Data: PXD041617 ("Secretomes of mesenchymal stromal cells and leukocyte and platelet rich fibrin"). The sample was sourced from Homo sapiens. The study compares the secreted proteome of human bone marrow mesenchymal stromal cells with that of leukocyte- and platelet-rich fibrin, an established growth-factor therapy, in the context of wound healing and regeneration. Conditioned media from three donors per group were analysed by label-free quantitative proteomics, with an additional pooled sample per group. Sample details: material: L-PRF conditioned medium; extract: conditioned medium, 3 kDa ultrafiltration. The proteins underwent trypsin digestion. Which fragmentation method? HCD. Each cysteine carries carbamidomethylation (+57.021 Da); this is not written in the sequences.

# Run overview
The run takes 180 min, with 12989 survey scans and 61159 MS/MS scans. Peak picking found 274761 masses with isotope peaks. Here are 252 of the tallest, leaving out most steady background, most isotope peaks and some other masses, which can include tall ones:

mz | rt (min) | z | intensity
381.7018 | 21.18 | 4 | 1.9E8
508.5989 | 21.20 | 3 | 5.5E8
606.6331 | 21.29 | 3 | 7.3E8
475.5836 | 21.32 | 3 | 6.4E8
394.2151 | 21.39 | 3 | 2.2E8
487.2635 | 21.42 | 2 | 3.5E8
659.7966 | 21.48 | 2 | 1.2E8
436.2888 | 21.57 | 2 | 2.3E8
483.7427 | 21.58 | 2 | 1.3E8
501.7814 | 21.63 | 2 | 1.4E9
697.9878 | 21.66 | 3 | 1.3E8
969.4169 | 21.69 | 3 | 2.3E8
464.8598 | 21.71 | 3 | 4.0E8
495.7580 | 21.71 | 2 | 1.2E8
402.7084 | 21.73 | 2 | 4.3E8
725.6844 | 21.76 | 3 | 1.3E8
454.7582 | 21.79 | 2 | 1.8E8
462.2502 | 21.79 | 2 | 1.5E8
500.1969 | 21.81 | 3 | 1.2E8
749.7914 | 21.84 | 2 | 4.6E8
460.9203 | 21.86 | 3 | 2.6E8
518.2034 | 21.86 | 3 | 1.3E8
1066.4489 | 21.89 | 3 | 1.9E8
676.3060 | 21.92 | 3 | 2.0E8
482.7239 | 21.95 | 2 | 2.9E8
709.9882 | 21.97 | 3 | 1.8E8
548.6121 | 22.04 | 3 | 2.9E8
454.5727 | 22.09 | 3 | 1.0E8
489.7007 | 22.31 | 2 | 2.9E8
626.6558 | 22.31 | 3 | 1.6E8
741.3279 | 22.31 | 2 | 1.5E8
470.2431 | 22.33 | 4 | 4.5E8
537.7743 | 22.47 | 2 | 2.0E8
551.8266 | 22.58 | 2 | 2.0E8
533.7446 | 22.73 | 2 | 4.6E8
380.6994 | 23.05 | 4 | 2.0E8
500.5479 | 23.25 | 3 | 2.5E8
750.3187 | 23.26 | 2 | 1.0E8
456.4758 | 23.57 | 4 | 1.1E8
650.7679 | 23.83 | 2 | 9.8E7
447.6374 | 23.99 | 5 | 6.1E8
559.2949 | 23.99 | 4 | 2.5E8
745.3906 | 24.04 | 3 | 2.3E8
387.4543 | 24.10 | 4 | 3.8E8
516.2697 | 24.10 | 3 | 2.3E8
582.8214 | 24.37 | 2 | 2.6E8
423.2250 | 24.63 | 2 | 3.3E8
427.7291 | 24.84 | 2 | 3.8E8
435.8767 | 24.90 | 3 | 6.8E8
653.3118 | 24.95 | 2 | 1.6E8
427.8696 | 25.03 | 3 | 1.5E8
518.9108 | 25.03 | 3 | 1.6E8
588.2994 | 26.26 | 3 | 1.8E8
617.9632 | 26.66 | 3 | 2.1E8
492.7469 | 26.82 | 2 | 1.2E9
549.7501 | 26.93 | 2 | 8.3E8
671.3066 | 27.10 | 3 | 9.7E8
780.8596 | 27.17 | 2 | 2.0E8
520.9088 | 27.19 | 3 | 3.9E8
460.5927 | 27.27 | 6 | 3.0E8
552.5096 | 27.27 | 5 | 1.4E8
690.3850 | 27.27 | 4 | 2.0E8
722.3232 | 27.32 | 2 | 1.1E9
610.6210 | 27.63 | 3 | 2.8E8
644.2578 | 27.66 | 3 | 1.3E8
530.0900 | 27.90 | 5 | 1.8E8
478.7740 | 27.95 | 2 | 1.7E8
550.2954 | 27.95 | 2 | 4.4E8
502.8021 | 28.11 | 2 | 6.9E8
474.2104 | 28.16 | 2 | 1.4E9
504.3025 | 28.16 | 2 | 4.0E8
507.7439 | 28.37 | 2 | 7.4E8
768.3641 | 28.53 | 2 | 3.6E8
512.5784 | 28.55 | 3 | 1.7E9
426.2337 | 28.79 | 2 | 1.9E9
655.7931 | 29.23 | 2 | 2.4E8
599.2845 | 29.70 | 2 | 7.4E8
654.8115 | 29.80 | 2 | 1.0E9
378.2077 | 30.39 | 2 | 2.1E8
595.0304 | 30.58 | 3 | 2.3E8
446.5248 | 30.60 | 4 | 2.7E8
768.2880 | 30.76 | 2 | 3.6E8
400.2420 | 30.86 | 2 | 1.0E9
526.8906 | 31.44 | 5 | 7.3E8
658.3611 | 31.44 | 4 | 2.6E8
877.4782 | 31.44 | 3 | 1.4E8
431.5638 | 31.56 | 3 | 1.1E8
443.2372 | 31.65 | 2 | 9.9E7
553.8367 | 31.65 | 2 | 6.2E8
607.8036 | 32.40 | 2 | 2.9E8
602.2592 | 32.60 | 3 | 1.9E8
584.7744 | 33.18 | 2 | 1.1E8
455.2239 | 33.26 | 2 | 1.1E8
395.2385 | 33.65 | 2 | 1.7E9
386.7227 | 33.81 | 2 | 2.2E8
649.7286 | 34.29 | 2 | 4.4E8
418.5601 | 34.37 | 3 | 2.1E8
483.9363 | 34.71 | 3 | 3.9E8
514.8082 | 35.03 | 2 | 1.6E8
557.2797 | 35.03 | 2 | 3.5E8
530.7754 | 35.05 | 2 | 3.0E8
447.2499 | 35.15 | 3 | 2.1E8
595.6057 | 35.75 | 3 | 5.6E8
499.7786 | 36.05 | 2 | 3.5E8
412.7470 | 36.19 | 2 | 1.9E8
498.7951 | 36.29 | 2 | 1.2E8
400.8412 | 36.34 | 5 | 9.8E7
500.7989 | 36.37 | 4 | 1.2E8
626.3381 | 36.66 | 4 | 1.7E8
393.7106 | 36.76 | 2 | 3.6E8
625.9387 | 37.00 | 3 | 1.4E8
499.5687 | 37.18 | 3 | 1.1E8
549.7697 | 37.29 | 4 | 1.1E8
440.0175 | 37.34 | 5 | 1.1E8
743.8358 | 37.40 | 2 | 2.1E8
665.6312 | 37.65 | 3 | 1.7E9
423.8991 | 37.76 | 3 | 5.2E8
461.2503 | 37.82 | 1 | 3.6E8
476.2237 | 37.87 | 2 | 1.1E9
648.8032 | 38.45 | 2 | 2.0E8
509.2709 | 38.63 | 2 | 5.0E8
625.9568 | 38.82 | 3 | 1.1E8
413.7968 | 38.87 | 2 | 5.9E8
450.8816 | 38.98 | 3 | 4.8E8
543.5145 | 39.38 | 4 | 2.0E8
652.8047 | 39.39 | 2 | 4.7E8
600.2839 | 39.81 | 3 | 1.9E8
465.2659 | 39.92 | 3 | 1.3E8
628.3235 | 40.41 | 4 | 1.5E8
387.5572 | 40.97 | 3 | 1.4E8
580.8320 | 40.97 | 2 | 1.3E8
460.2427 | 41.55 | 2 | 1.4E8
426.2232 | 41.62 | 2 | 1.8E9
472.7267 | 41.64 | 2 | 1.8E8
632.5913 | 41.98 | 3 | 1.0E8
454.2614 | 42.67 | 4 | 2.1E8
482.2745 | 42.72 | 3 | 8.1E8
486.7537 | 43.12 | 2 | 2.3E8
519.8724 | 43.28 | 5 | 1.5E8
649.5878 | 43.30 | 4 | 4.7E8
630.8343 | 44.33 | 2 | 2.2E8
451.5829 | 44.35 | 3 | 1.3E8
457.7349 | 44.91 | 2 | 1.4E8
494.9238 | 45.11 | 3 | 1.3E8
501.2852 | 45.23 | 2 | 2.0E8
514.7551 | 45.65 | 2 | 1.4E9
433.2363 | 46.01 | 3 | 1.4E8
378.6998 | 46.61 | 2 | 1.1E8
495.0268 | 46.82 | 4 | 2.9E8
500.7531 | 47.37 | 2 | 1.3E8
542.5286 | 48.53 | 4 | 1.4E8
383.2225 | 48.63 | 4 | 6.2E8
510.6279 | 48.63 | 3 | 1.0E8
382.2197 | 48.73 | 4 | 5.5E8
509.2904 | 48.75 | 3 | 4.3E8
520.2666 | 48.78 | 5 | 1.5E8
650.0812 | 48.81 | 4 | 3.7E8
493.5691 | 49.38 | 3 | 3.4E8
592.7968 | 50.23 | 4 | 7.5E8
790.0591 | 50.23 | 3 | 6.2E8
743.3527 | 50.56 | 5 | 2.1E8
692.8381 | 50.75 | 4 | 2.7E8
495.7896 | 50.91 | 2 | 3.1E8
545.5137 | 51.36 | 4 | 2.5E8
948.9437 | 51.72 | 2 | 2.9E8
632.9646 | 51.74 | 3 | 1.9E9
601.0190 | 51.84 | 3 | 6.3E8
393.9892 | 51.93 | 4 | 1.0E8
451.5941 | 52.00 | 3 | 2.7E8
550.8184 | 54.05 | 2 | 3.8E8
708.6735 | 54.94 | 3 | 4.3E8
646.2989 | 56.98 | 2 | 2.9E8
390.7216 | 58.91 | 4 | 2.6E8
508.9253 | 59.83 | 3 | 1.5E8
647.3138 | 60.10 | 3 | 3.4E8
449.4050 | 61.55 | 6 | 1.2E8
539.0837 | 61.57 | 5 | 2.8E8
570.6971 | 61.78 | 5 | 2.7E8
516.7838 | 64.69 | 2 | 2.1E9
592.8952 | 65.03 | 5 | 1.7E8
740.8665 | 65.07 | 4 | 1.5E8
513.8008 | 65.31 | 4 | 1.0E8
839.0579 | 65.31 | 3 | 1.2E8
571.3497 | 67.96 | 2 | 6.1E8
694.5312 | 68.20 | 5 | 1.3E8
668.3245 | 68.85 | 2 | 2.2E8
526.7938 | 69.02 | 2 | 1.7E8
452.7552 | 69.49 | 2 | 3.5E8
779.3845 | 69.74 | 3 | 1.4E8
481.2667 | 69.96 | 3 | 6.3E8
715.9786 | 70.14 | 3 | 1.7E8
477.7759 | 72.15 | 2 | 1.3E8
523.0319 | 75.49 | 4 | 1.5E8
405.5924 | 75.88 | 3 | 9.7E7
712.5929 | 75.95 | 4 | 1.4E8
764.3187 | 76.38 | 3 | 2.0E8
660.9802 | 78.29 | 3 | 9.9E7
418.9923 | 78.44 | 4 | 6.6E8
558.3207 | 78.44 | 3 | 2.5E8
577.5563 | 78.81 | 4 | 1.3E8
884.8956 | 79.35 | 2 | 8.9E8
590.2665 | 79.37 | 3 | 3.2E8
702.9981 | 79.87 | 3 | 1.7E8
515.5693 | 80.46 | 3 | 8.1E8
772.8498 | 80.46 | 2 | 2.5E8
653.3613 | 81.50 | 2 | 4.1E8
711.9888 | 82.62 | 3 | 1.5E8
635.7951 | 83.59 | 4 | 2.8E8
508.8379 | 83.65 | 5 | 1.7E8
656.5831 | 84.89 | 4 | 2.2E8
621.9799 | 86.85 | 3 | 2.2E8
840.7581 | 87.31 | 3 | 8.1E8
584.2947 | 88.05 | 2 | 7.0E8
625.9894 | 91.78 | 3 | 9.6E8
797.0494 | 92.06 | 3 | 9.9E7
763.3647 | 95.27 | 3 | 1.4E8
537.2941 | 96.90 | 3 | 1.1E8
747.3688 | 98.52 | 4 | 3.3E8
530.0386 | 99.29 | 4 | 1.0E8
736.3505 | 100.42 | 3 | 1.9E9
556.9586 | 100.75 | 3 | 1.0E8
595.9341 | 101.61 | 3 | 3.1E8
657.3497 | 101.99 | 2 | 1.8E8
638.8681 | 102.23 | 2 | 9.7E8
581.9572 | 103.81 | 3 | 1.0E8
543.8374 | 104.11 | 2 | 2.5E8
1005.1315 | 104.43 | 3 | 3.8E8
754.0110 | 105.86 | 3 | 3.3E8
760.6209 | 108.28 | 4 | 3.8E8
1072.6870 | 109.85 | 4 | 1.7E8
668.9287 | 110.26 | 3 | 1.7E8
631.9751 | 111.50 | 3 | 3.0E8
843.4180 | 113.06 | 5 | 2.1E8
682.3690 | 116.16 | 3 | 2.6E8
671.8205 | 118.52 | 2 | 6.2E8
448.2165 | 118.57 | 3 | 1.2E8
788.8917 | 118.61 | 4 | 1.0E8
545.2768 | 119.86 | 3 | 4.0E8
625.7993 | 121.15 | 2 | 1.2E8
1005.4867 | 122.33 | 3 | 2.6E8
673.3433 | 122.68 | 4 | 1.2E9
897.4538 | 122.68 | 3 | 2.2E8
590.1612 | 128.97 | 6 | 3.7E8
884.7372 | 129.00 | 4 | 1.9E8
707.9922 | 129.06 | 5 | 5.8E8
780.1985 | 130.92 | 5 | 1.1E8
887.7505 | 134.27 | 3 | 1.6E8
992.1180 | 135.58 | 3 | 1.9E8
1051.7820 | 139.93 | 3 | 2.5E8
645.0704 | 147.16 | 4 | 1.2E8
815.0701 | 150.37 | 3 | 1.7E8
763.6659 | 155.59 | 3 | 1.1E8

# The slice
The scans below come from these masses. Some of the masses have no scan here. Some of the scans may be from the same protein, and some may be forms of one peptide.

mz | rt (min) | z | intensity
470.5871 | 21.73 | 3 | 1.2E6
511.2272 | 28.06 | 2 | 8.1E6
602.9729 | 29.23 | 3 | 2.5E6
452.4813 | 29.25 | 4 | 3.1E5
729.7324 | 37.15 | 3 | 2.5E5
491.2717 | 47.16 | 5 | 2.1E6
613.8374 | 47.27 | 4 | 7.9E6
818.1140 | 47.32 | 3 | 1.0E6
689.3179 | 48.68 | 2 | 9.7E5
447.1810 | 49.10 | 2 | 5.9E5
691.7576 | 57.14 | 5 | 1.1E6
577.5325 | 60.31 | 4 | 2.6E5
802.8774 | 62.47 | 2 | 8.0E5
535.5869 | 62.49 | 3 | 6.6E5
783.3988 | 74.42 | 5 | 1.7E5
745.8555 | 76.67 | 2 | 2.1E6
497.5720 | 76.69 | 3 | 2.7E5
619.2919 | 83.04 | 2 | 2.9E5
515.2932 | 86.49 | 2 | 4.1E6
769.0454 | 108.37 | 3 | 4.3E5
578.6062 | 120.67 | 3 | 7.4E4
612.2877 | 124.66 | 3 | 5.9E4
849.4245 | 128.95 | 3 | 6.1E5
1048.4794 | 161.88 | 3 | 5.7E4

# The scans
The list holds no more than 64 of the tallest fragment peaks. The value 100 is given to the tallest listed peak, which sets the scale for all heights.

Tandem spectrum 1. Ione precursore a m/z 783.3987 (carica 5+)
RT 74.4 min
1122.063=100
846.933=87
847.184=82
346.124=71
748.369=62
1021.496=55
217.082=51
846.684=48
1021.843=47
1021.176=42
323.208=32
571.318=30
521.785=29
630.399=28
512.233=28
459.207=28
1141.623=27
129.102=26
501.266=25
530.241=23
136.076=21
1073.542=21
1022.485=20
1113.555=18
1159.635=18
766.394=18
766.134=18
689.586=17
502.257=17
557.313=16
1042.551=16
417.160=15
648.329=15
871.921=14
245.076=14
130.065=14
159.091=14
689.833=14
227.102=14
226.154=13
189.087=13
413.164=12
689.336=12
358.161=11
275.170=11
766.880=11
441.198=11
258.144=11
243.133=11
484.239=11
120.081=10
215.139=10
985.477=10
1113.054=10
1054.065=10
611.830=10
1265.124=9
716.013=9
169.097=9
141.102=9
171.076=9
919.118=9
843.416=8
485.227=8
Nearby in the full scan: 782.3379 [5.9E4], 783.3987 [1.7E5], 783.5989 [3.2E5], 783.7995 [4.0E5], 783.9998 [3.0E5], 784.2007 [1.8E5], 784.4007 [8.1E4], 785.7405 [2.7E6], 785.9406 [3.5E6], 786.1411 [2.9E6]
Putative peptide: TDELAPPKPPLPEGEVPPPRPPPPEEKDEEFPEQK
Certainty: 0.90
Could also be: none
Source protein: Vinculin (VCL, P18206)
Fragment annotation: y2 = 275.170; y4 = 501.266; y5 = 648.329; y18 3+ = 716.013; y19 2+ = 1122.063; y19 3+ = 748.369; y22 3+ = 843.416; y27 3+ = 1021.176; b2 = 217.082; b3 = 346.124; b4 = 459.207; b5 = 530.241; b11 = 1159.635; y1-H2O = 129.102; y2-NH3 = 258.144; y4-NH3 = 484.239; y19-H2O 2+ = 1113.054; b4-H2O = 441.198; b5-H2O = 512.233; b11-H2O = 1141.623; b11-H2O 2+ = 571.318; a2 = 189.087; internal AP-CO = 141.102; internal AP = 169.097; internal EL-CO = 215.139; internal PK = 226.154; internal PE = 227.102; internal EL = 243.133; internal DE = 245.076; internal PPK = 323.208; internal DEL = 358.161; internal PEGE = 413.164; internal PPKPPL = 630.399; immonium F = 120.081; y19-H2O 2+ isotope = 1113.555

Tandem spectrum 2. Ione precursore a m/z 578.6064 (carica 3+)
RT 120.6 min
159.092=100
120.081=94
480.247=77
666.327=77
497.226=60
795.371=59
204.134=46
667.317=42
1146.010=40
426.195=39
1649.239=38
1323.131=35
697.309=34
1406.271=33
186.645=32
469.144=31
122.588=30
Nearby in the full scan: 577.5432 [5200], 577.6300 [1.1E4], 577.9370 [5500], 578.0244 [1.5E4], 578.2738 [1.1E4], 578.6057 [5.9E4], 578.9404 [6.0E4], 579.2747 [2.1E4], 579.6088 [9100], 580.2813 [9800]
Putative peptide: AGPEAALEAEEWFEGK
Certainty: 0.90
Could also be: none
Source protein: Coronin-1C (CORO1C, Q9ULV4)
Fragment annotation: y2 = 204.134; y4 = 480.247; y5 = 666.327; y6 = 795.371; b5 = 426.195; b6 = 497.226; immonium F = 120.081; immonium W = 159.092

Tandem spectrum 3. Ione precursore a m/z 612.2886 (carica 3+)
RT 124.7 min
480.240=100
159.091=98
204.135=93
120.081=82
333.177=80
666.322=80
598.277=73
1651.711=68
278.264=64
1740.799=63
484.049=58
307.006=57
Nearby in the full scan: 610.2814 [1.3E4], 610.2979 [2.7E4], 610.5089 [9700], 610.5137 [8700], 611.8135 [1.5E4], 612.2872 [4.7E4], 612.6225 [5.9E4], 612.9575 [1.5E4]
Relative to scan 2, the neutral mass is about 101.05 Da heavier. The peaks in common include scan 2's y2, y4 and y5. Moved by the same mass: scan 2's b6 to 598.277 (b7 here).
Putative peptide: TAGPEAALEAEEWFEGK
Certainty: 0.90
Could also be: none
Source protein: Coronin-1C (CORO1C, Q9ULV4)
Fragment annotation: y2 = 204.135; y3 = 333.177; y4 = 480.240; y5 = 666.322; b7 = 598.277; immonium F = 120.081; immonium W = 159.091

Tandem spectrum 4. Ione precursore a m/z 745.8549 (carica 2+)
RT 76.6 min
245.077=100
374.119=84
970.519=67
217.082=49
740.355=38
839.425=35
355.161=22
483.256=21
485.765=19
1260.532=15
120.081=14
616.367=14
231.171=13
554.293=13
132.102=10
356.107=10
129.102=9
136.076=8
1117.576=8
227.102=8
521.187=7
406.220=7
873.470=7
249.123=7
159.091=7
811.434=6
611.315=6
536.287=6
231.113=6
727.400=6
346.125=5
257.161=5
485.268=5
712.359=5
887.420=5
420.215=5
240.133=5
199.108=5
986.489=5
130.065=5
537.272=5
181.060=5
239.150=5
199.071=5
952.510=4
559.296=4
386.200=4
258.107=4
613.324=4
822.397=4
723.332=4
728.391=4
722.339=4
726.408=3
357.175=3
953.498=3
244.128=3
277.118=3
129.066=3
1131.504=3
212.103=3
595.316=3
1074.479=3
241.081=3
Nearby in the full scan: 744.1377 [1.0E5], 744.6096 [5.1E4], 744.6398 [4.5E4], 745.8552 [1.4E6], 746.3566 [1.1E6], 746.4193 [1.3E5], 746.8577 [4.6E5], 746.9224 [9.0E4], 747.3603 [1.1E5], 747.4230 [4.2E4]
Putative peptide: DEEFPEQKAGEVI
Certainty: 0.99
Could also be: none
Source protein: Vinculin (VCL, P18206)
Fragment annotation: y1 = 132.102; y2 = 231.171; y6 = 616.367; y8 = 873.470; y9 = 970.519; y9 2+ = 485.765; y10 = 1117.576; y10 2+ = 559.296; b2 = 245.077; b3 = 374.119; b4 = 521.187; b9 = 1074.479; b10 = 1131.504; b11 = 1260.532; y7-H2O = 726.408; y7-NH3 = 727.400; y9-H2O = 952.510; y9-NH3 = 953.498; b3-H2O = 356.107; a2 = 217.082; a3 = 346.125; internal AG = 129.066; internal PE-CO = 199.108; internal PE = 227.102; internal EF-CO = 249.123; internal QK = 257.161; internal EQ = 258.107; internal EF = 277.118; internal PEQ = 355.161; internal AGEV = 357.175; internal PEQK = 483.256; internal PEQKA = 554.293; internal PEQKAG = 611.315; immonium F = 120.081

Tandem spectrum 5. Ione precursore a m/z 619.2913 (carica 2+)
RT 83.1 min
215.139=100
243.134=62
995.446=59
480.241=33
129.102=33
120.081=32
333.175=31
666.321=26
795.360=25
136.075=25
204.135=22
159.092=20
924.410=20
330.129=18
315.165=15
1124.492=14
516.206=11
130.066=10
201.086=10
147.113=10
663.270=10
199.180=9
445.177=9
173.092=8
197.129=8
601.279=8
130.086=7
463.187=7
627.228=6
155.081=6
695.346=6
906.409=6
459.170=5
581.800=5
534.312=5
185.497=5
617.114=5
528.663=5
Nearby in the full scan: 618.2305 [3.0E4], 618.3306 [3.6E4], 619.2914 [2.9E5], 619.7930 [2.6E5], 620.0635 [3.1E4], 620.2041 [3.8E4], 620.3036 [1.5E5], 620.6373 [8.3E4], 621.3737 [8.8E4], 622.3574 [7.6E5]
Relative to scan 2, the neutral mass is about 496.23 Da lighter. Shared peaks include scan 2's y2, y4, y5 and y6.
Putative peptide: LEAEEWFEGK
Certainty: 0.99
Could also be: none
Source protein: Coronin-1C (CORO1C, Q9ULV4)
Fragment annotation: y1 = 147.113; y2 = 204.135; y3 = 333.175; y4 = 480.241; y5 = 666.321; y6 = 795.360; y7 = 924.410; y8 = 995.446; y9 = 1124.492; b2 = 243.134; y1-H2O = 129.102; y1-NH3 = 130.086; y3-H2O = 315.165; y7-H2O = 906.409; a2 = 215.139; internal EA-CO = 173.092; internal EA = 201.086; internal EAE = 330.129; internal EAEE = 459.170; internal AEEW = 516.206; immonium F = 120.081; immonium W = 159.092

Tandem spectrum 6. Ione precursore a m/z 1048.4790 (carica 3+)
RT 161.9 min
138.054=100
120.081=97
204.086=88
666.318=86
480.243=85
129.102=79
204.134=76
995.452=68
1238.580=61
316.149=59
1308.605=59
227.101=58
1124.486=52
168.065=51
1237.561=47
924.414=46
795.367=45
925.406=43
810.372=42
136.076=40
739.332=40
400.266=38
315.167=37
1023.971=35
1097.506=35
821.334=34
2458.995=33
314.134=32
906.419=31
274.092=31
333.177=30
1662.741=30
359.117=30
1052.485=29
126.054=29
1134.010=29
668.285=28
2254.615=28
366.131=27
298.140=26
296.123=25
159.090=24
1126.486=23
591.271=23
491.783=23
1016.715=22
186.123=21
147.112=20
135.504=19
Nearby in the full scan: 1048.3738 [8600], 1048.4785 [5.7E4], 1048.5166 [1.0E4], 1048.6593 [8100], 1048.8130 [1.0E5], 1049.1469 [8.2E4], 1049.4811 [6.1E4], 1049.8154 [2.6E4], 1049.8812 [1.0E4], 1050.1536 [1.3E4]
Relative to scan 3, this peptide measures about 1308.57 Da heavier. Shared peaks include scan 3's y2, y3, y4 and y5.
Putative peptide: SDLFQDDLYPDTAGPEAALEAEEWFEGK
Certainty: 0.99
Could also be: none
Source protein: Coronin-1C (CORO1C, Q9ULV4)
Fragment annotation: y1 = 147.112; y2 = 204.134; y3 = 333.177; y4 = 480.243; y5 = 666.318; y6 = 795.367; y7 = 924.414; y8 = 995.452; y9 = 1124.486; y10 = 1237.561; y11 = 1308.605; y15 = 1662.741; y19 2+ = 1023.971; b3 = 316.149; b5 = 591.271; b7 = 821.334; y1-H2O = 129.102; y2-H2O = 186.123; y3-H2O = 315.167; b3-H2O = 298.140; internal PE = 227.101; internal PDT-H2O = 296.123; internal PDT = 314.134; internal QDD = 359.117; immonium F = 120.081; immonium Y = 136.076; immonium W = 159.090

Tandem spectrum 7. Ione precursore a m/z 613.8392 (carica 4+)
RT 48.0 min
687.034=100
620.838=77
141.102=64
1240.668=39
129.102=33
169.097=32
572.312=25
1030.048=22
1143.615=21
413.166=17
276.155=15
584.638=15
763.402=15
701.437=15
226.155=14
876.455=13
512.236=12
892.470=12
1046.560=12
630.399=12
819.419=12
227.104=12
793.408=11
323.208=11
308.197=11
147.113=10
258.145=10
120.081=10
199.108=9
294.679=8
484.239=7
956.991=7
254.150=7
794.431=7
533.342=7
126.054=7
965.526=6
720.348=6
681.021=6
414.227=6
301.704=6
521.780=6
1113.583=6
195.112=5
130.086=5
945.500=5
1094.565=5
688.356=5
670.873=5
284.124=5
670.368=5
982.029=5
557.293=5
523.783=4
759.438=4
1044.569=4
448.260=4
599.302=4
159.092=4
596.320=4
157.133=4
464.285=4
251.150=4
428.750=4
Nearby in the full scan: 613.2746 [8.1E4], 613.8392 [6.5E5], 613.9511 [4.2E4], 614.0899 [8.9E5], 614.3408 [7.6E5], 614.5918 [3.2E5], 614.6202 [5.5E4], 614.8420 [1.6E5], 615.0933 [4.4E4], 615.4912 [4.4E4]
Putative peptide: APPKPPLPEGEVPPPRPPPPEEK
Certainty: 0.99
Could also be: none
Source protein: Vinculin (VCL, P18206)
Fragment annotation: y1 = 147.113; y2 = 276.155; y5 = 599.302; y7 = 793.408; y9 = 1046.560; y9 2+ = 523.783; y10 = 1143.615; y10 2+ = 572.312; y11 = 1240.668; y11 2+ = 620.838; y11 3+ = 414.227; y12 2+ = 670.368; y14 2+ = 763.402; y16 2+ = 876.455; y16 3+ = 584.638; y19 2+ = 1030.048; y19 3+ = 687.034; y22 3+ = 794.431; b2 = 169.097; b6 2+ = 294.679; b7 = 701.437; b11 = 1113.583; y1-H2O = 129.102; y1-NH3 = 130.086; y2-H2O = 258.145; y4-H2O = 484.239; y15-NH3 2+ = 819.419; a2 = 141.102; internal PP = 195.112; internal PE-CO = 199.108; internal PK = 226.155; internal PE = 227.104; internal PEG = 284.124; internal PPL = 308.197; internal PPK = 323.208; internal PEGE = 413.166; internal PEGEV = 512.236; internal PKPPL = 533.342; internal PPKPPL = 630.399; y12 2+ isotope = 670.873

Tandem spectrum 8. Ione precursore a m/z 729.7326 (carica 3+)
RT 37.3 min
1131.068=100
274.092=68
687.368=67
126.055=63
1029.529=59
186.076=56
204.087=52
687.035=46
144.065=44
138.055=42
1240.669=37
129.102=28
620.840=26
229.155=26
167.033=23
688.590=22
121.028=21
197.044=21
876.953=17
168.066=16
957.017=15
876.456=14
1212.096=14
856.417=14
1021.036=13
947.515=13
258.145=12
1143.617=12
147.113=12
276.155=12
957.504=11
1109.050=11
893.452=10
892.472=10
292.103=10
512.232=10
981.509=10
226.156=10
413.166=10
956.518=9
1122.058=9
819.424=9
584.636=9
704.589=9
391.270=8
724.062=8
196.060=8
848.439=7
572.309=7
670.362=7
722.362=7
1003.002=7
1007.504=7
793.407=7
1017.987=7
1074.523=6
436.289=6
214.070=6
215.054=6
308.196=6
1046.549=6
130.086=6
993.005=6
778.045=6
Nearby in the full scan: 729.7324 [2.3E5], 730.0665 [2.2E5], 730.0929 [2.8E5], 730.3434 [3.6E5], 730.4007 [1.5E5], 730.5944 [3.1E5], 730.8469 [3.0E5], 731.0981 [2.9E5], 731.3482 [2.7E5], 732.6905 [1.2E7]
Relative to scan 7, the neutral mass is about 265.15 Da lighter. The peaks in common include scan 7's y9, y10, y10 2+, y11, y11 2+, y12 2+, y16 2+ and y19 3+. Shifted by that mass: scan 7's b7 to 436.289 (b4 here), b11 to 848.439 (b8 here).
Putative peptide: KPPLPEGEVPPPRPPPPEEK
Certainty: 0.90
Could also be: none
Source protein: Vinculin (VCL, P18206)
Fragment annotation: y1 = 147.113; y2 = 276.155; y7 = 793.407; y9 = 1046.549; y10 = 1143.617; y10 2+ = 572.309; y11 = 1240.669; y11 2+ = 620.840; y12 2+ = 670.362; y16 2+ = 876.456; y18 2+ = 981.509; y19 3+ = 687.035; b2 = 226.156; b4 = 436.289; b8 = 848.439; b9 = 947.515; b18 2+ = 956.518; b19 2+ = 1021.036; y1-H2O = 129.102; y1-NH3 = 130.086; y2-H2O = 258.145; y9-NH3 = 1029.529; y15-NH3 2+ = 819.424; prec-NH3 3+ = 724.062; internal PPL = 308.196; internal PEGE = 413.166; internal PEGEV = 512.232; y19 3+ isotope = 687.368; y16 2+ isotope = 876.953; b18 2+ isotope = 957.017

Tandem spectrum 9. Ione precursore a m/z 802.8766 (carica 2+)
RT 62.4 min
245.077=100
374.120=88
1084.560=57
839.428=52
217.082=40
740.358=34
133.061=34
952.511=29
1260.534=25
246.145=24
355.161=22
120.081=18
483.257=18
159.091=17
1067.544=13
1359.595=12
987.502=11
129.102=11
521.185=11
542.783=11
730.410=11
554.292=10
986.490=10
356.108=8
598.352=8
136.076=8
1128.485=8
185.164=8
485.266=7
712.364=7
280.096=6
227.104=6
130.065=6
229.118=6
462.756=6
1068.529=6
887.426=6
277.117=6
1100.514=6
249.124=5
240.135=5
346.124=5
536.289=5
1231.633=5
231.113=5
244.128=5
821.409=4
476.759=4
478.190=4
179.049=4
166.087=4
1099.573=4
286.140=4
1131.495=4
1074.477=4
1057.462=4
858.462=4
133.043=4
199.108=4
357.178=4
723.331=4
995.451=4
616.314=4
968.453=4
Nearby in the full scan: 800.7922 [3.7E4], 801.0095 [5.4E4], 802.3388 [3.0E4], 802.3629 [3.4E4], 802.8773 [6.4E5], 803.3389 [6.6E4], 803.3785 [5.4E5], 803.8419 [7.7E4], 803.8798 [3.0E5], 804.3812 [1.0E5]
Relative to scan 4, this peptide measures about 114.04 Da heavier. Recurring here: that scan's b2, b3, b4, b9, b10 and b11. Shifted by that mass, divided by the ion's charge: that scan's y1 to 246.145 (y2 here), y6 to 730.410 (y7 here), y8 to 987.502 (y9 here), y9 to 1084.560 (y10 here), y9 2+ to 542.783 (y10 2+ here).
Putative peptide: DEEFPEQKAGEVIN
Certainty: 0.99
Could also be: none
Source protein: Vinculin (VCL, P18206)
Fragment annotation: y1 = 133.061; y2 = 246.145; y7 = 730.410; y8 = 858.462; y9 = 987.502; y10 = 1084.560; y10 2+ = 542.783; y11 = 1231.633; y11 2+ = 616.314; b2 = 245.077; b3 = 374.120; b4 = 521.185; b9 = 1074.477; b10 = 1131.495; b11 = 1260.534; b12 = 1359.595; y2-NH3 = 229.118; y10-NH3 = 1067.544; b3-H2O = 356.108; b9-NH3 = 1057.462; a2 = 217.082; a3 = 346.124; internal PE-CO = 199.108; internal PE = 227.104; internal EF-CO = 249.124; internal EF = 277.117; internal GEV = 286.140; internal PEQ = 355.161; internal AGEV = 357.178; internal PEQK = 483.257; internal PEQKA = 554.292; immonium F = 120.081

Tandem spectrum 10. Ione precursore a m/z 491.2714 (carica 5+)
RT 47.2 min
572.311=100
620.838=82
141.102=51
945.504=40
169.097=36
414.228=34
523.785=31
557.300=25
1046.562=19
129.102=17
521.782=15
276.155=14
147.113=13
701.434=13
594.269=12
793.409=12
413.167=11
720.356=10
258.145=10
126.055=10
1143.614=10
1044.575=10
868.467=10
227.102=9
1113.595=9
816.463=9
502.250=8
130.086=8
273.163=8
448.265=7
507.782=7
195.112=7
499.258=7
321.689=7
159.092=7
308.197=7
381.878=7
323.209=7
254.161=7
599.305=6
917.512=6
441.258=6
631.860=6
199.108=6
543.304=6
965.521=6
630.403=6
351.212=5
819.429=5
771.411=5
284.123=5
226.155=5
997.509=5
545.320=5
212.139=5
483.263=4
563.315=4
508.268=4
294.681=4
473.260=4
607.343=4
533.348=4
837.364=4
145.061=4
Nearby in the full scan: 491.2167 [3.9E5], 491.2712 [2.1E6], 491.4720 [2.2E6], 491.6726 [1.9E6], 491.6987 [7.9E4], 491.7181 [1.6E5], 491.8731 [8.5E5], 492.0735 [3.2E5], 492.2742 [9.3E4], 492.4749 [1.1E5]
The same neutral mass as scan 7, at another charge. The peaks in common include that scan's y5, y7, y9, y9 2+, y10, y10 2+, y11 2+ and y11 3+.
Putative peptide: APPKPPLPEGEVPPPRPPPPEEK
Certainty: 0.99
Could also be: none
Source protein: Vinculin (VCL, P18206)
Fragment annotation: y1 = 147.113; y2 = 276.155; y4 = 502.250; y5 = 599.305; y7 = 793.409; y9 = 1046.562; y9 2+ = 523.785; y10 = 1143.614; y10 2+ = 572.311; y10 3+ = 381.878; y11 2+ = 620.838; y11 3+ = 414.228; b2 = 169.097; b6 2+ = 294.681; b7 = 701.434; b11 = 1113.595; b11 2+ = 557.300; y1-H2O = 129.102; y1-NH3 = 130.086; y2-H2O = 258.145; a2 = 141.102; internal PP = 195.112; internal PE-CO = 199.108; internal PK = 226.155; internal PE = 227.102; internal PR = 254.161; internal PEG = 284.123; internal PPL = 308.197; internal PPK = 323.209; internal PPR = 351.212; internal PEGE = 413.167; internal PPPR = 448.265; internal PKPPL = 533.348; internal PPPRP = 545.320

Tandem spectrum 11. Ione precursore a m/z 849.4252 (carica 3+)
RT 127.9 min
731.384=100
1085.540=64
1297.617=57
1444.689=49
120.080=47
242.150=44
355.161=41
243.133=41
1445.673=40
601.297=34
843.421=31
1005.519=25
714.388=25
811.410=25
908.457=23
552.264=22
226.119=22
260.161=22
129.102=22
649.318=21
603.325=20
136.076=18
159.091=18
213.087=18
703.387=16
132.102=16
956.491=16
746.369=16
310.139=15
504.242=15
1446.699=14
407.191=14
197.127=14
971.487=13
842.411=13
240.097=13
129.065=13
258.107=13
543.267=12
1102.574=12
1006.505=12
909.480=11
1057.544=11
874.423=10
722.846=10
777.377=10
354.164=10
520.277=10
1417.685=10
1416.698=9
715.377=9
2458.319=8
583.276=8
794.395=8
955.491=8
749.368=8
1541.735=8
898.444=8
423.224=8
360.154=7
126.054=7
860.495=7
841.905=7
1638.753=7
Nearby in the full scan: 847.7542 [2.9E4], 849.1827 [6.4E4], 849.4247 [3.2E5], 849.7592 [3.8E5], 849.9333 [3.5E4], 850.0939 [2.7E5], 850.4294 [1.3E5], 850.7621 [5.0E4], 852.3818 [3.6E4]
Putative peptide: VREAFQPQEPDFPPPPPDLEQL
Certainty: 0.99
Could also be: none
Source protein: Vinculin (VCL, P18206)
Fragment annotation: y1 = 132.102; y2 = 260.161; y7 = 811.410; y8 = 908.457; y9 = 1005.519; y10 = 1102.574; b5 = 603.325; b6 = 731.384; b8 = 956.491; b9 = 1085.540; b9 2+ = 543.267; b11 = 1297.617; b11 2+ = 649.318; b12 = 1444.689; b12 2+ = 722.846; b13 = 1541.735; y2-H2O = 242.150; y2-NH3 = 243.133; y7-NH3 = 794.395; b2-NH3 2+ = 120.080; b10-NH3 2+ = 583.276; a6 = 703.387; a9 = 1057.544; a12 = 1416.698; prec-H2O 3+ = 843.421; internal PD = 213.087; internal QP = 226.119; internal QE-H2O = 240.097; internal QE = 258.107; internal PPD = 310.139; internal PQE = 355.161; internal PDF = 360.154; internal PPPD = 407.191; internal PPDL = 423.224; internal PPPPD = 504.242; internal PPPDL = 520.277; internal PPDLE = 552.264; internal PPPPPD = 601.297

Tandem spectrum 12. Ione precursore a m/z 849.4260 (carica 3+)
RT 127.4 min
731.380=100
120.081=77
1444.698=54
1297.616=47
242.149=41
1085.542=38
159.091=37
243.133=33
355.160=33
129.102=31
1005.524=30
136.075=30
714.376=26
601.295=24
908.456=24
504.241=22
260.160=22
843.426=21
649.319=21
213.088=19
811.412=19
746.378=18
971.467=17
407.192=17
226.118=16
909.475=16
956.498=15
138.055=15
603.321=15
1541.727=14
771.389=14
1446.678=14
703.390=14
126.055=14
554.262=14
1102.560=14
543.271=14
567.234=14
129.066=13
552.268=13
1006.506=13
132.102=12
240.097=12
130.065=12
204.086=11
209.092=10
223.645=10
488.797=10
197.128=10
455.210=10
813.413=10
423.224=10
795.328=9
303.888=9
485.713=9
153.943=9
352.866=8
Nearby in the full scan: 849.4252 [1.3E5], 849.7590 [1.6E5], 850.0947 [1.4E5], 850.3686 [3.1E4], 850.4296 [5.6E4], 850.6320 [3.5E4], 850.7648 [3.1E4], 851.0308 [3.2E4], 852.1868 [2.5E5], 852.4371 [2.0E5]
The same precursor as scan 11. Recurring here: scan 11's b12, b13, y1, y2, y7, y8, y9 and y10.
Putative peptide: VREAFQPQEPDFPPPPPDLEQL
Certainty: 0.99
Could also be: none
Source protein: Vinculin (VCL, P18206)
Fragment annotation: y1 = 132.102; y2 = 260.160; y6 = 714.376; y7 = 811.412; y8 = 908.456; y9 = 1005.524; y10 = 1102.560; b5 = 603.321; b6 = 731.380; b8 = 956.498; b9 = 1085.542; b9 2+ = 543.271; b11 = 1297.616; b11 2+ = 649.319; b12 = 1444.698; b13 = 1541.727; y2-H2O = 242.149; y2-NH3 = 243.133; b2-NH3 2+ = 120.081; a6 = 703.390; prec-H2O 3+ = 843.426; internal PD = 213.088; internal QP = 226.118; internal PQE = 355.160; internal PPPD = 407.192; internal PPDL = 423.224; internal PDLE = 455.210; internal PPPPD = 504.241; internal PPDLE = 552.268; internal PDFPP = 554.262; internal PPPPPD = 601.295

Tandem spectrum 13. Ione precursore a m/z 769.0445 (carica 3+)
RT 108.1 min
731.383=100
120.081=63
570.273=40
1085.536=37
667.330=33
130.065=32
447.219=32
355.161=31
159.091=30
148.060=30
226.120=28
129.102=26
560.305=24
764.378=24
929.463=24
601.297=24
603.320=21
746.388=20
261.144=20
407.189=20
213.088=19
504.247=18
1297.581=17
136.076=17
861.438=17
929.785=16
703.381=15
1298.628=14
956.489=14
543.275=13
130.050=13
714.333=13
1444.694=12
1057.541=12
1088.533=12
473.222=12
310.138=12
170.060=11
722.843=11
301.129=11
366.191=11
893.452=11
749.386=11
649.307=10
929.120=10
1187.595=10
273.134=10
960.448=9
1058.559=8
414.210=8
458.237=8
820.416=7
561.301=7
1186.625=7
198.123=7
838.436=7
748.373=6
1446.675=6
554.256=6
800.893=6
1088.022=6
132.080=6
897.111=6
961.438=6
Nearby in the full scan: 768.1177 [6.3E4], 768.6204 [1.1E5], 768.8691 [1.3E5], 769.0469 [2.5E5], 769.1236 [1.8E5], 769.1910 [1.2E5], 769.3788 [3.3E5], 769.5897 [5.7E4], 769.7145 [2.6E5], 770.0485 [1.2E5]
Against scan 11, the neutral mass is about 241.14 Da lighter. Shared peaks include scan 11's b5, b6, b8, b9, b9 2+, b11 2+, b12 and b12 2+. Shifted by that mass: that scan's y7 to 570.273 (y5 here), y8 to 667.330 (y6 here), y9 to 764.378 (y7 here), y10 to 861.438 (y8 here).
Putative peptide: VREAFQPQEPDFPPPPPDLE
Certainty: 0.99
Could also be: none
Source protein: Vinculin (VCL, P18206)
Fragment annotation: y1 = 148.060; y2 = 261.144; y4 = 473.222; y5 = 570.273; y6 = 667.330; y7 = 764.378; y8 = 861.438; b5 = 603.320; b6 = 731.383; b6 2+ = 366.191; b8 = 956.489; b9 = 1085.536; b9 2+ = 543.275; b11 2+ = 649.307; b12 = 1444.694; b12 2+ = 722.843; y1-H2O = 130.050; b2-NH3 2+ = 120.081; b12-NH3 2+ = 714.333; a6 = 703.381; a9 = 1057.541; internal QP-CO = 198.123; internal PD = 213.088; internal QP = 226.120; internal PPD = 310.138; internal PQE = 355.161; internal PPPD = 407.189; internal PPPPD = 504.247; internal PDFPP = 554.256; internal PPPPPD = 601.297

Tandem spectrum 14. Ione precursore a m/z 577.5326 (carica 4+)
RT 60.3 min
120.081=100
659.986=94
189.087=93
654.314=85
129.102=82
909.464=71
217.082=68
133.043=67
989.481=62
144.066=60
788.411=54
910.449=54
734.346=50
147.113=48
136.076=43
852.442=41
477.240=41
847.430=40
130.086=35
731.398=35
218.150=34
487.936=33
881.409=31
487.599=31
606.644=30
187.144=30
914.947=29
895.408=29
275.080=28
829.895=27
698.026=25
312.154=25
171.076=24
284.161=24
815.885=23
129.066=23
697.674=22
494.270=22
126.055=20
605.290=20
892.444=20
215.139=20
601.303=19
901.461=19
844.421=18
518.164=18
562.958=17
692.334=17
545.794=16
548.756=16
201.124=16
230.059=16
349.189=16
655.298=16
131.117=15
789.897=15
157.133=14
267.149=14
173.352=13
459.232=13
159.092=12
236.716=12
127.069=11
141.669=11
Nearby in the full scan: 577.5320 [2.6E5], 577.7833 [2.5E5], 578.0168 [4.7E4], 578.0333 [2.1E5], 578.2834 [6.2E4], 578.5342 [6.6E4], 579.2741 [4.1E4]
Putative peptide: DTICNQDERISKLEQQMAK
Certainty: 0.99
Could also be: none
Source protein: Coronin-1C (CORO1C, Q9ULV4)
Fragment annotation: y1 = 147.113; y2 = 218.150; y3 = 349.189; y6 = 734.346; y7 = 847.430; y12 3+ = 487.599; y13 2+ = 788.411; y14 2+ = 852.442; y15 2+ = 909.464; y15 3+ = 606.644; y16 2+ = 989.481; y16 3+ = 659.986; y17 3+ = 697.674; b2 = 217.082; y1-H2O = 129.102; y1-NH3 = 130.086; y2-NH3 = 201.124; b3-H2O = 312.154; a2 = 189.087; internal TI-CO = 187.144; internal TI = 215.139; internal CN = 275.080; internal CNQD = 518.164; immonium C(cam) = 133.043; y12 3+ isotope = 487.936

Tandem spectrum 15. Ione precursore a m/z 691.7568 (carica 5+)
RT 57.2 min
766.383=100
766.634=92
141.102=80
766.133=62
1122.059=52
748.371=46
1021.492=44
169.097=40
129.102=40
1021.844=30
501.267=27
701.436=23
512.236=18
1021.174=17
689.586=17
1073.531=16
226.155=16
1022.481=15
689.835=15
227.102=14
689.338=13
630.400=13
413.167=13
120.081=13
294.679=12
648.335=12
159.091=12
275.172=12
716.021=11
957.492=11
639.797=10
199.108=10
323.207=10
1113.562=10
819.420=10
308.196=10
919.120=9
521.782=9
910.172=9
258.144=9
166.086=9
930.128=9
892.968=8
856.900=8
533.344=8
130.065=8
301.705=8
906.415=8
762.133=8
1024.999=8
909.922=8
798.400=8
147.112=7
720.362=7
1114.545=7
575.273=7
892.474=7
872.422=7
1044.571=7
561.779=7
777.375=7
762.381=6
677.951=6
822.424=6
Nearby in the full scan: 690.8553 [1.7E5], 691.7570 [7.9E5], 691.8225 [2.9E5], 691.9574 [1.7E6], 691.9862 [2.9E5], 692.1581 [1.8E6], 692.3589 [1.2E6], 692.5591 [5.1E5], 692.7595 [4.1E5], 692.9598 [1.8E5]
Relative to scan 1, this peptide measures about 458.21 Da lighter. The peaks in common include scan 1's y2, y4, y5, y18 3+, y19 2+, y19 3+ and y27 3+. Moved by the same mass: scan 1's b11 to 701.436 (b7 here).
Putative peptide: APPKPPLPEGEVPPPRPPPPEEKDEEFPEQK
Certainty: 0.99
Could also be: none
Source protein: Vinculin (VCL, P18206)
Fragment annotation: y1 = 147.112; y2 = 275.172; y4 = 501.267; y5 = 648.335; y6 = 777.375; y7 = 906.415; y9 2+ = 575.273; y10 2+ = 639.797; y17 2+ = 1024.999; y18 2+ = 1073.531; y18 3+ = 716.021; y19 2+ = 1122.059; y19 3+ = 748.371; y27 3+ = 1021.174; b2 = 169.097; b6 2+ = 294.679; b7 = 701.436; y1-H2O = 129.102; y2-NH3 = 258.144; a2 = 141.102; internal PPL = 308.196; internal PPK = 323.207; internal PEGE = 413.167; internal PEGEV = 512.236; internal PKPPL = 533.344; internal PPKPPL = 630.400; immonium F = 120.081

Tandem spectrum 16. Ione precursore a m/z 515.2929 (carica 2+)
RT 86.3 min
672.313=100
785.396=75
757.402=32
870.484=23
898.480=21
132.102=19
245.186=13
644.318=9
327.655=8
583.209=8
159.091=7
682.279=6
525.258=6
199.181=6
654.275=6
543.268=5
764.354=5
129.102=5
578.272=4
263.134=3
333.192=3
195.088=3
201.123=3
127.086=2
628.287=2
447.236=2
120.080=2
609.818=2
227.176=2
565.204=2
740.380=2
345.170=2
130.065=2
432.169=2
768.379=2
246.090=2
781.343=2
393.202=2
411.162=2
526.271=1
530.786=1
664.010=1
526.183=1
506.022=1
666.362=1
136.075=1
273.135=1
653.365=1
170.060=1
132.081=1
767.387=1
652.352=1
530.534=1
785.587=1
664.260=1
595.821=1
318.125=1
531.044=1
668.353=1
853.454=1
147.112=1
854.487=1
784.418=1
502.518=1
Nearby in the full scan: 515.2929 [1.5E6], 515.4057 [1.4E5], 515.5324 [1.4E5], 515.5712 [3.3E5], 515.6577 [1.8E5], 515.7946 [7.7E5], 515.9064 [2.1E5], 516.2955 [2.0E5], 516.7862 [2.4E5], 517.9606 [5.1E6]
Putative peptide: no confident match

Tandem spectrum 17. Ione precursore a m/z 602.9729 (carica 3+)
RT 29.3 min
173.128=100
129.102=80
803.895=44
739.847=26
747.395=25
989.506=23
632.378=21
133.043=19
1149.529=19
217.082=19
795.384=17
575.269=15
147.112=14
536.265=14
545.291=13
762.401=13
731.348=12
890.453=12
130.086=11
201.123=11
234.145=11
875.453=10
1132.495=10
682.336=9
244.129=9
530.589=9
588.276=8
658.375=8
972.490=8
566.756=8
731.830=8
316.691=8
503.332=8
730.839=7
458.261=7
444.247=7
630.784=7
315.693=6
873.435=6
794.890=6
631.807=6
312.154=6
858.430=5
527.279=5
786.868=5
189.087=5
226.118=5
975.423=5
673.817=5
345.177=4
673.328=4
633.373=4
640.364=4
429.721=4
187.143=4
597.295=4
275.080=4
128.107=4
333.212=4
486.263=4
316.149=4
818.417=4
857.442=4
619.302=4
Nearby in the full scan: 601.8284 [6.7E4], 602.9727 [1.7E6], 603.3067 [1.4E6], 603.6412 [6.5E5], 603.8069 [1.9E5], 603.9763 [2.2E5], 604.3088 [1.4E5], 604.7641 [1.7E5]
Putative peptide: SIKDTICNQDERISK
Certainty: 0.99
Could also be: none
Source protein: Coronin-1C (CORO1C, Q9ULV4)
Fragment annotation: y1 = 147.112; y2 = 234.145; y4 = 503.332; y5 = 632.378; y5 2+ = 316.691; y6 = 747.395; y7 = 875.453; y8 = 989.506; y9 = 1149.529; y9 2+ = 575.269; y10 2+ = 631.807; y11 2+ = 682.336; y12 2+ = 739.847; y13 2+ = 803.895; y13 3+ = 536.265; b2 = 201.123; b4 = 444.247; b5 = 545.291; b6 = 658.375; b7 = 818.417; b10 2+ = 588.276; b12 2+ = 730.839; y1-H2O = 129.102; y1-NH3 = 130.086; y7-H2O = 857.442; y7-NH3 = 858.430; y7-NH3 2+ = 429.721; y8-NH3 = 972.490; y9-NH3 = 1132.495; y9-NH3 2+ = 566.756; y11-H2O 2+ = 673.328; y11-NH3 2+ = 673.817; y12-NH3 2+ = 731.348; y13-H2O 2+ = 794.890; y13-NH3 2+ = 795.384; b5-H2O = 527.279; b6-H2O = 640.364; a2 = 173.128; prec-NH3 3+ = 597.295; internal DT-CO = 189.087; internal DT = 217.082; internal KD = 244.129; internal CN = 275.080; internal KDT = 345.177; internal IKDT = 458.261; internal ERIS = 486.263; immonium C(cam) = 133.043

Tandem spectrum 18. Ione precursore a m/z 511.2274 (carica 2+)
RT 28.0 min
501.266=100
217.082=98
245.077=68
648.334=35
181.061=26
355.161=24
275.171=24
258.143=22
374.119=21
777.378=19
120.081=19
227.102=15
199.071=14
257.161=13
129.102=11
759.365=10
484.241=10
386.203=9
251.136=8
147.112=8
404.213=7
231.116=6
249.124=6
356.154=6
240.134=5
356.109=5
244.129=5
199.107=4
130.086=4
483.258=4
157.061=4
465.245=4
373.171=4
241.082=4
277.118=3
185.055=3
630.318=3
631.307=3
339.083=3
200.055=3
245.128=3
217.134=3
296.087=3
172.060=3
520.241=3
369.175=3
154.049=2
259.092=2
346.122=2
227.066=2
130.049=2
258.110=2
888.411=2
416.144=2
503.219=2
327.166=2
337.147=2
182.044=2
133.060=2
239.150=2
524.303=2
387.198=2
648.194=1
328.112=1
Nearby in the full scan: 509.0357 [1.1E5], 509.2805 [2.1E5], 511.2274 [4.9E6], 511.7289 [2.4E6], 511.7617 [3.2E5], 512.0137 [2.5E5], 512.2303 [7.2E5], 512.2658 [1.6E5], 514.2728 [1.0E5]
Compared with scan 4, the neutral mass is about 469.26 Da lighter. Shared peaks include that scan's b2 and b3. Shifted by that mass, divided by the ion's charge: scan 4's y6 to 147.112 (y1 here), y8 to 404.213 (y3 here), y9 to 501.266 (y4 here), y9 2+ to 251.136 (y4 2+ here), y10 to 648.334 (y5 here).
Putative peptide: DEEFPEQK
Certainty: 0.99
Could also be: none
Source protein: Vinculin (VCL, P18206)
Fragment annotation: y1 = 147.112; y2 = 275.171; y3 = 404.213; y4 = 501.266; y4 2+ = 251.136; y5 = 648.334; y6 = 777.378; b2 = 245.077; b3 = 374.119; y1-H2O = 129.102; y1-NH3 = 130.086; y2-H2O = 257.161; y2-NH3 = 258.143; y3-H2O = 386.203; y4-H2O = 483.258; y4-NH3 = 484.241; y5-H2O = 630.318; y5-NH3 = 631.307; y6-H2O = 759.365; y7-H2O = 888.411; b2-H2O = 227.066; b3-H2O = 356.109; a2 = 217.082; a3 = 346.122; internal PE-CO = 199.107; internal FP-CO = 217.134; internal PE = 227.102; internal EE-H2O = 241.082; internal FP = 245.128; internal EF-CO = 249.124; internal EQ = 258.110; internal EE = 259.092; internal EF = 277.118; internal PEQ = 355.161; immonium F = 120.081

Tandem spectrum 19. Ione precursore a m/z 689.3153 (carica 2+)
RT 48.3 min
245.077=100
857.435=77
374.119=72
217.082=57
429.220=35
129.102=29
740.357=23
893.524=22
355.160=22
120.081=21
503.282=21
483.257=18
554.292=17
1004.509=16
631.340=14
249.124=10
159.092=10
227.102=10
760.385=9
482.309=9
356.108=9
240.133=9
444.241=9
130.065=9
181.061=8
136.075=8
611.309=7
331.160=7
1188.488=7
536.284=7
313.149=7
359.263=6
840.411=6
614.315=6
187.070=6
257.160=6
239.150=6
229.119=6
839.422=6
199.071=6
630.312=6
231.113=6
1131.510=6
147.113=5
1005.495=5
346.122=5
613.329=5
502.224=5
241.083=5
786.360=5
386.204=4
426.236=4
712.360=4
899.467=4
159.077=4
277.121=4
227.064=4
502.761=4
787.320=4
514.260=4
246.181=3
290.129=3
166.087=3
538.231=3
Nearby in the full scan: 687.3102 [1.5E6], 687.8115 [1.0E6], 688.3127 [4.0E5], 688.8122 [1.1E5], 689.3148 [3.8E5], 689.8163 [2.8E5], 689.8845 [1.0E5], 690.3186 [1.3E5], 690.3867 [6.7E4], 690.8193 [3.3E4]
Relative to scan 4, the neutral mass is about 113.08 Da lighter. Recurring here: that scan's b2, b3 and b10. Shifted by that mass, divided by the ion's charge: scan 4's y6 to 503.282 (y5 here), y8 to 760.385 (y7 here), y9 to 857.435 (y8 here), y9 2+ to 429.220 (y8 2+ here), y10 to 1004.509 (y9 here).
Putative peptide: DEEFPEQKAGEV
Certainty: 0.99
Could also be: none
Source protein: Vinculin (VCL, P18206)
Fragment annotation: y5 = 503.282; y6 = 631.340; y7 = 760.385; y8 = 857.435; y8 2+ = 429.220; y9 = 1004.509; y9 2+ = 502.761; b2 = 245.077; b3 = 374.119; b8 2+ = 502.224; b10 = 1131.510; y2-H2O = 229.119; y6-H2O = 613.329; y6-NH3 = 614.315; y8-H2O = 839.422; y8-NH3 = 840.411; b2-H2O = 227.064; b3-H2O = 356.108; a2 = 217.082; a3 = 346.122; internal GE-CO = 159.077; internal GE = 187.070; internal PE = 227.102; internal QK = 257.160; internal PEQ = 355.160; internal EQK = 386.204; internal PEQK = 483.257; internal PEQKA = 554.292; immonium F = 120.081

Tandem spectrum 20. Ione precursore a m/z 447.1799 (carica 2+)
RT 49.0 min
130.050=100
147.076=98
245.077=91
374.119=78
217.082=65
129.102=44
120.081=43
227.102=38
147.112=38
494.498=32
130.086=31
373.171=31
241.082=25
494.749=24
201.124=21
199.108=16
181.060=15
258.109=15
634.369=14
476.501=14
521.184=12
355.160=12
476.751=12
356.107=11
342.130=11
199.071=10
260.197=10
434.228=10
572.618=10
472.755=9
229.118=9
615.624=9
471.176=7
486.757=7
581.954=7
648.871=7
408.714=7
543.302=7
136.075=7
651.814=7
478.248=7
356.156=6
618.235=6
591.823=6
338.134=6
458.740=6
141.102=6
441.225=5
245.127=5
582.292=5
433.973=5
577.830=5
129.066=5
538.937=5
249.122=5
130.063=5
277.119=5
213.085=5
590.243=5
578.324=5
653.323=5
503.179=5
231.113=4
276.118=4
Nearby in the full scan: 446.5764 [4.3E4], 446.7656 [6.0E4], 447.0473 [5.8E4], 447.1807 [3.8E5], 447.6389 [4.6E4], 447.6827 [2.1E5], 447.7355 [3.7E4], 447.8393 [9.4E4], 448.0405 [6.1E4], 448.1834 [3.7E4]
Compared with scan 18, the neutral mass is about 128.10 Da lighter. Shared peaks include scan 18's b2 and b3. Shifted by that mass: scan 18's y2 to 147.076 (y1 here), y3 to 276.118 (y2 here), y4 to 373.171 (y3 here).
Putative peptide: DEEFPEQ
Certainty: 0.95
Could also be: none
Source protein: Vinculin (VCL, P18206)
Fragment annotation: y1 = 147.076; y2 = 276.118; y3 = 373.171; b2 = 245.077; b3 = 374.119; b4 = 521.184; b5 = 618.235; y1-H2O = 129.066; y1-NH3 = 130.050; y2-H2O = 258.109; y3-H2O = 355.160; b3-H2O = 356.107; b4-H2O = 503.179; a2 = 217.082; a5 = 590.243; internal PE-CO = 199.108; internal PE = 227.102; internal FP = 245.127; internal EF-CO = 249.122; internal EF = 277.119; immonium F = 120.081

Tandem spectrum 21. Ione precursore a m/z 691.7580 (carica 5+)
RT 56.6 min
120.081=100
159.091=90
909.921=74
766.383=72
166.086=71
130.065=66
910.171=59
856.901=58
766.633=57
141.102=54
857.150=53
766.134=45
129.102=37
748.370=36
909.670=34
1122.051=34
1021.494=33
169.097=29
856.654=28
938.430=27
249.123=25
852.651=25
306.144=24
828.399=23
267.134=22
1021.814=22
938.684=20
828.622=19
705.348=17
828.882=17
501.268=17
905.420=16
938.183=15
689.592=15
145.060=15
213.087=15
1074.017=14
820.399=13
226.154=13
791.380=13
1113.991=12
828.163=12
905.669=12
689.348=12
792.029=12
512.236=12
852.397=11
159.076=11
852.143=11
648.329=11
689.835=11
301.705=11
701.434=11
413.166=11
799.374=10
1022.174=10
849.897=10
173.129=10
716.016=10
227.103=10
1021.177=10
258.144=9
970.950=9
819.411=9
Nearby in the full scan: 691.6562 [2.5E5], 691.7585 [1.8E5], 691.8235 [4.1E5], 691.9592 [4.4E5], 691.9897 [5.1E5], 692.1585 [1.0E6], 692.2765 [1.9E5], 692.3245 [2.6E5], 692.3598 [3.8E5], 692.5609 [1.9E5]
Same precursor as scan 15. Shared peaks include that scan's b2, b7, y4, y5, y18 3+, y19 2+, y19 3+ and y27 3+.
Putative peptide: APPKPPLPEGEVPPPRPPPPEEKDEEFPEQK
Certainty: 0.90
Could also be: none
Source protein: Vinculin (VCL, P18206)
Fragment annotation: y4 = 501.268; y5 = 648.329; y14 2+ = 849.897; y18 3+ = 716.016; y19 2+ = 1122.051; y19 3+ = 748.370; y27 3+ = 1021.177; b2 = 169.097; b7 = 701.434; y1-H2O = 129.102; y2-NH3 = 258.144; a2 = 141.102; immonium F = 120.081

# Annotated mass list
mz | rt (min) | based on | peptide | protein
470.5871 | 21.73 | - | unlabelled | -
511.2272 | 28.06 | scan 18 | DEEFPEQK | VCL
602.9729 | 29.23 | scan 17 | SIKDTICNQDERISK | CORO1C
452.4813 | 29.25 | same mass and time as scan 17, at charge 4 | SIKDTICNQDERISK | CORO1C
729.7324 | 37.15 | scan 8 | KPPLPEGEVPPPRPPPPEEK | VCL
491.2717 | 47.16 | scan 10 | APPKPPLPEGEVPPPRPPPPEEK | VCL
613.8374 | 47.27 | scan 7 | APPKPPLPEGEVPPPRPPPPEEK | VCL
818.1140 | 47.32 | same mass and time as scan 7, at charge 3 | APPKPPLPEGEVPPPRPPPPEEK | VCL
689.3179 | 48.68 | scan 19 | DEEFPEQKAGEV | VCL
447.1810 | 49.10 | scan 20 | DEEFPEQ | VCL
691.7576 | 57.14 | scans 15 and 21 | APPKPPLPEGEVPPPRPPPPEEKDEEFPEQK | VCL
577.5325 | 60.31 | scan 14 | DTICNQDERISKLEQQMAK | CORO1C
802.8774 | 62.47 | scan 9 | DEEFPEQKAGEVIN | VCL
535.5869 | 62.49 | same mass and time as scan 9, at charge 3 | DEEFPEQKAGEVIN | VCL
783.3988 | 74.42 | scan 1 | TDELAPPKPPLPEGEVPPPRPPPPEEKDEEFPEQK | VCL
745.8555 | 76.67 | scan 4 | DEEFPEQKAGEVI | VCL
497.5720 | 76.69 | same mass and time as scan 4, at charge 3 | DEEFPEQKAGEVI | VCL
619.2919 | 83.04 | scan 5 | LEAEEWFEGK | CORO1C
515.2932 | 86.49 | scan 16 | unlabelled | -
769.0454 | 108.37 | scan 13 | VREAFQPQEPDFPPPPPDLE | VCL
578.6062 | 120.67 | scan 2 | AGPEAALEAEEWFEGK | CORO1C
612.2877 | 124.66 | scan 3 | TAGPEAALEAEEWFEGK | CORO1C
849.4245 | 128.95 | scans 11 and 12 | VREAFQPQEPDFPPPPPDLEQL | VCL
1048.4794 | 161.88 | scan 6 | SDLFQDDLYPDTAGPEAALEAEEWFEGK | CORO1C

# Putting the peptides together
- Scans 1, 4, 7, 8, 9, 10, 11, 12, 13, 15, 18, 19, 20 and 21: 11 peptides of Vinculin (VCL, P18206). These scans cover residues 831-852 and 855-895 of its 1134 residues.
- Scans 2, 3, 5, 6, 14 and 17: 6 peptides of Coronin-1C (CORO1C, Q9ULV4). These scans cover residues 354-381 and 450-471 of its 474 residues.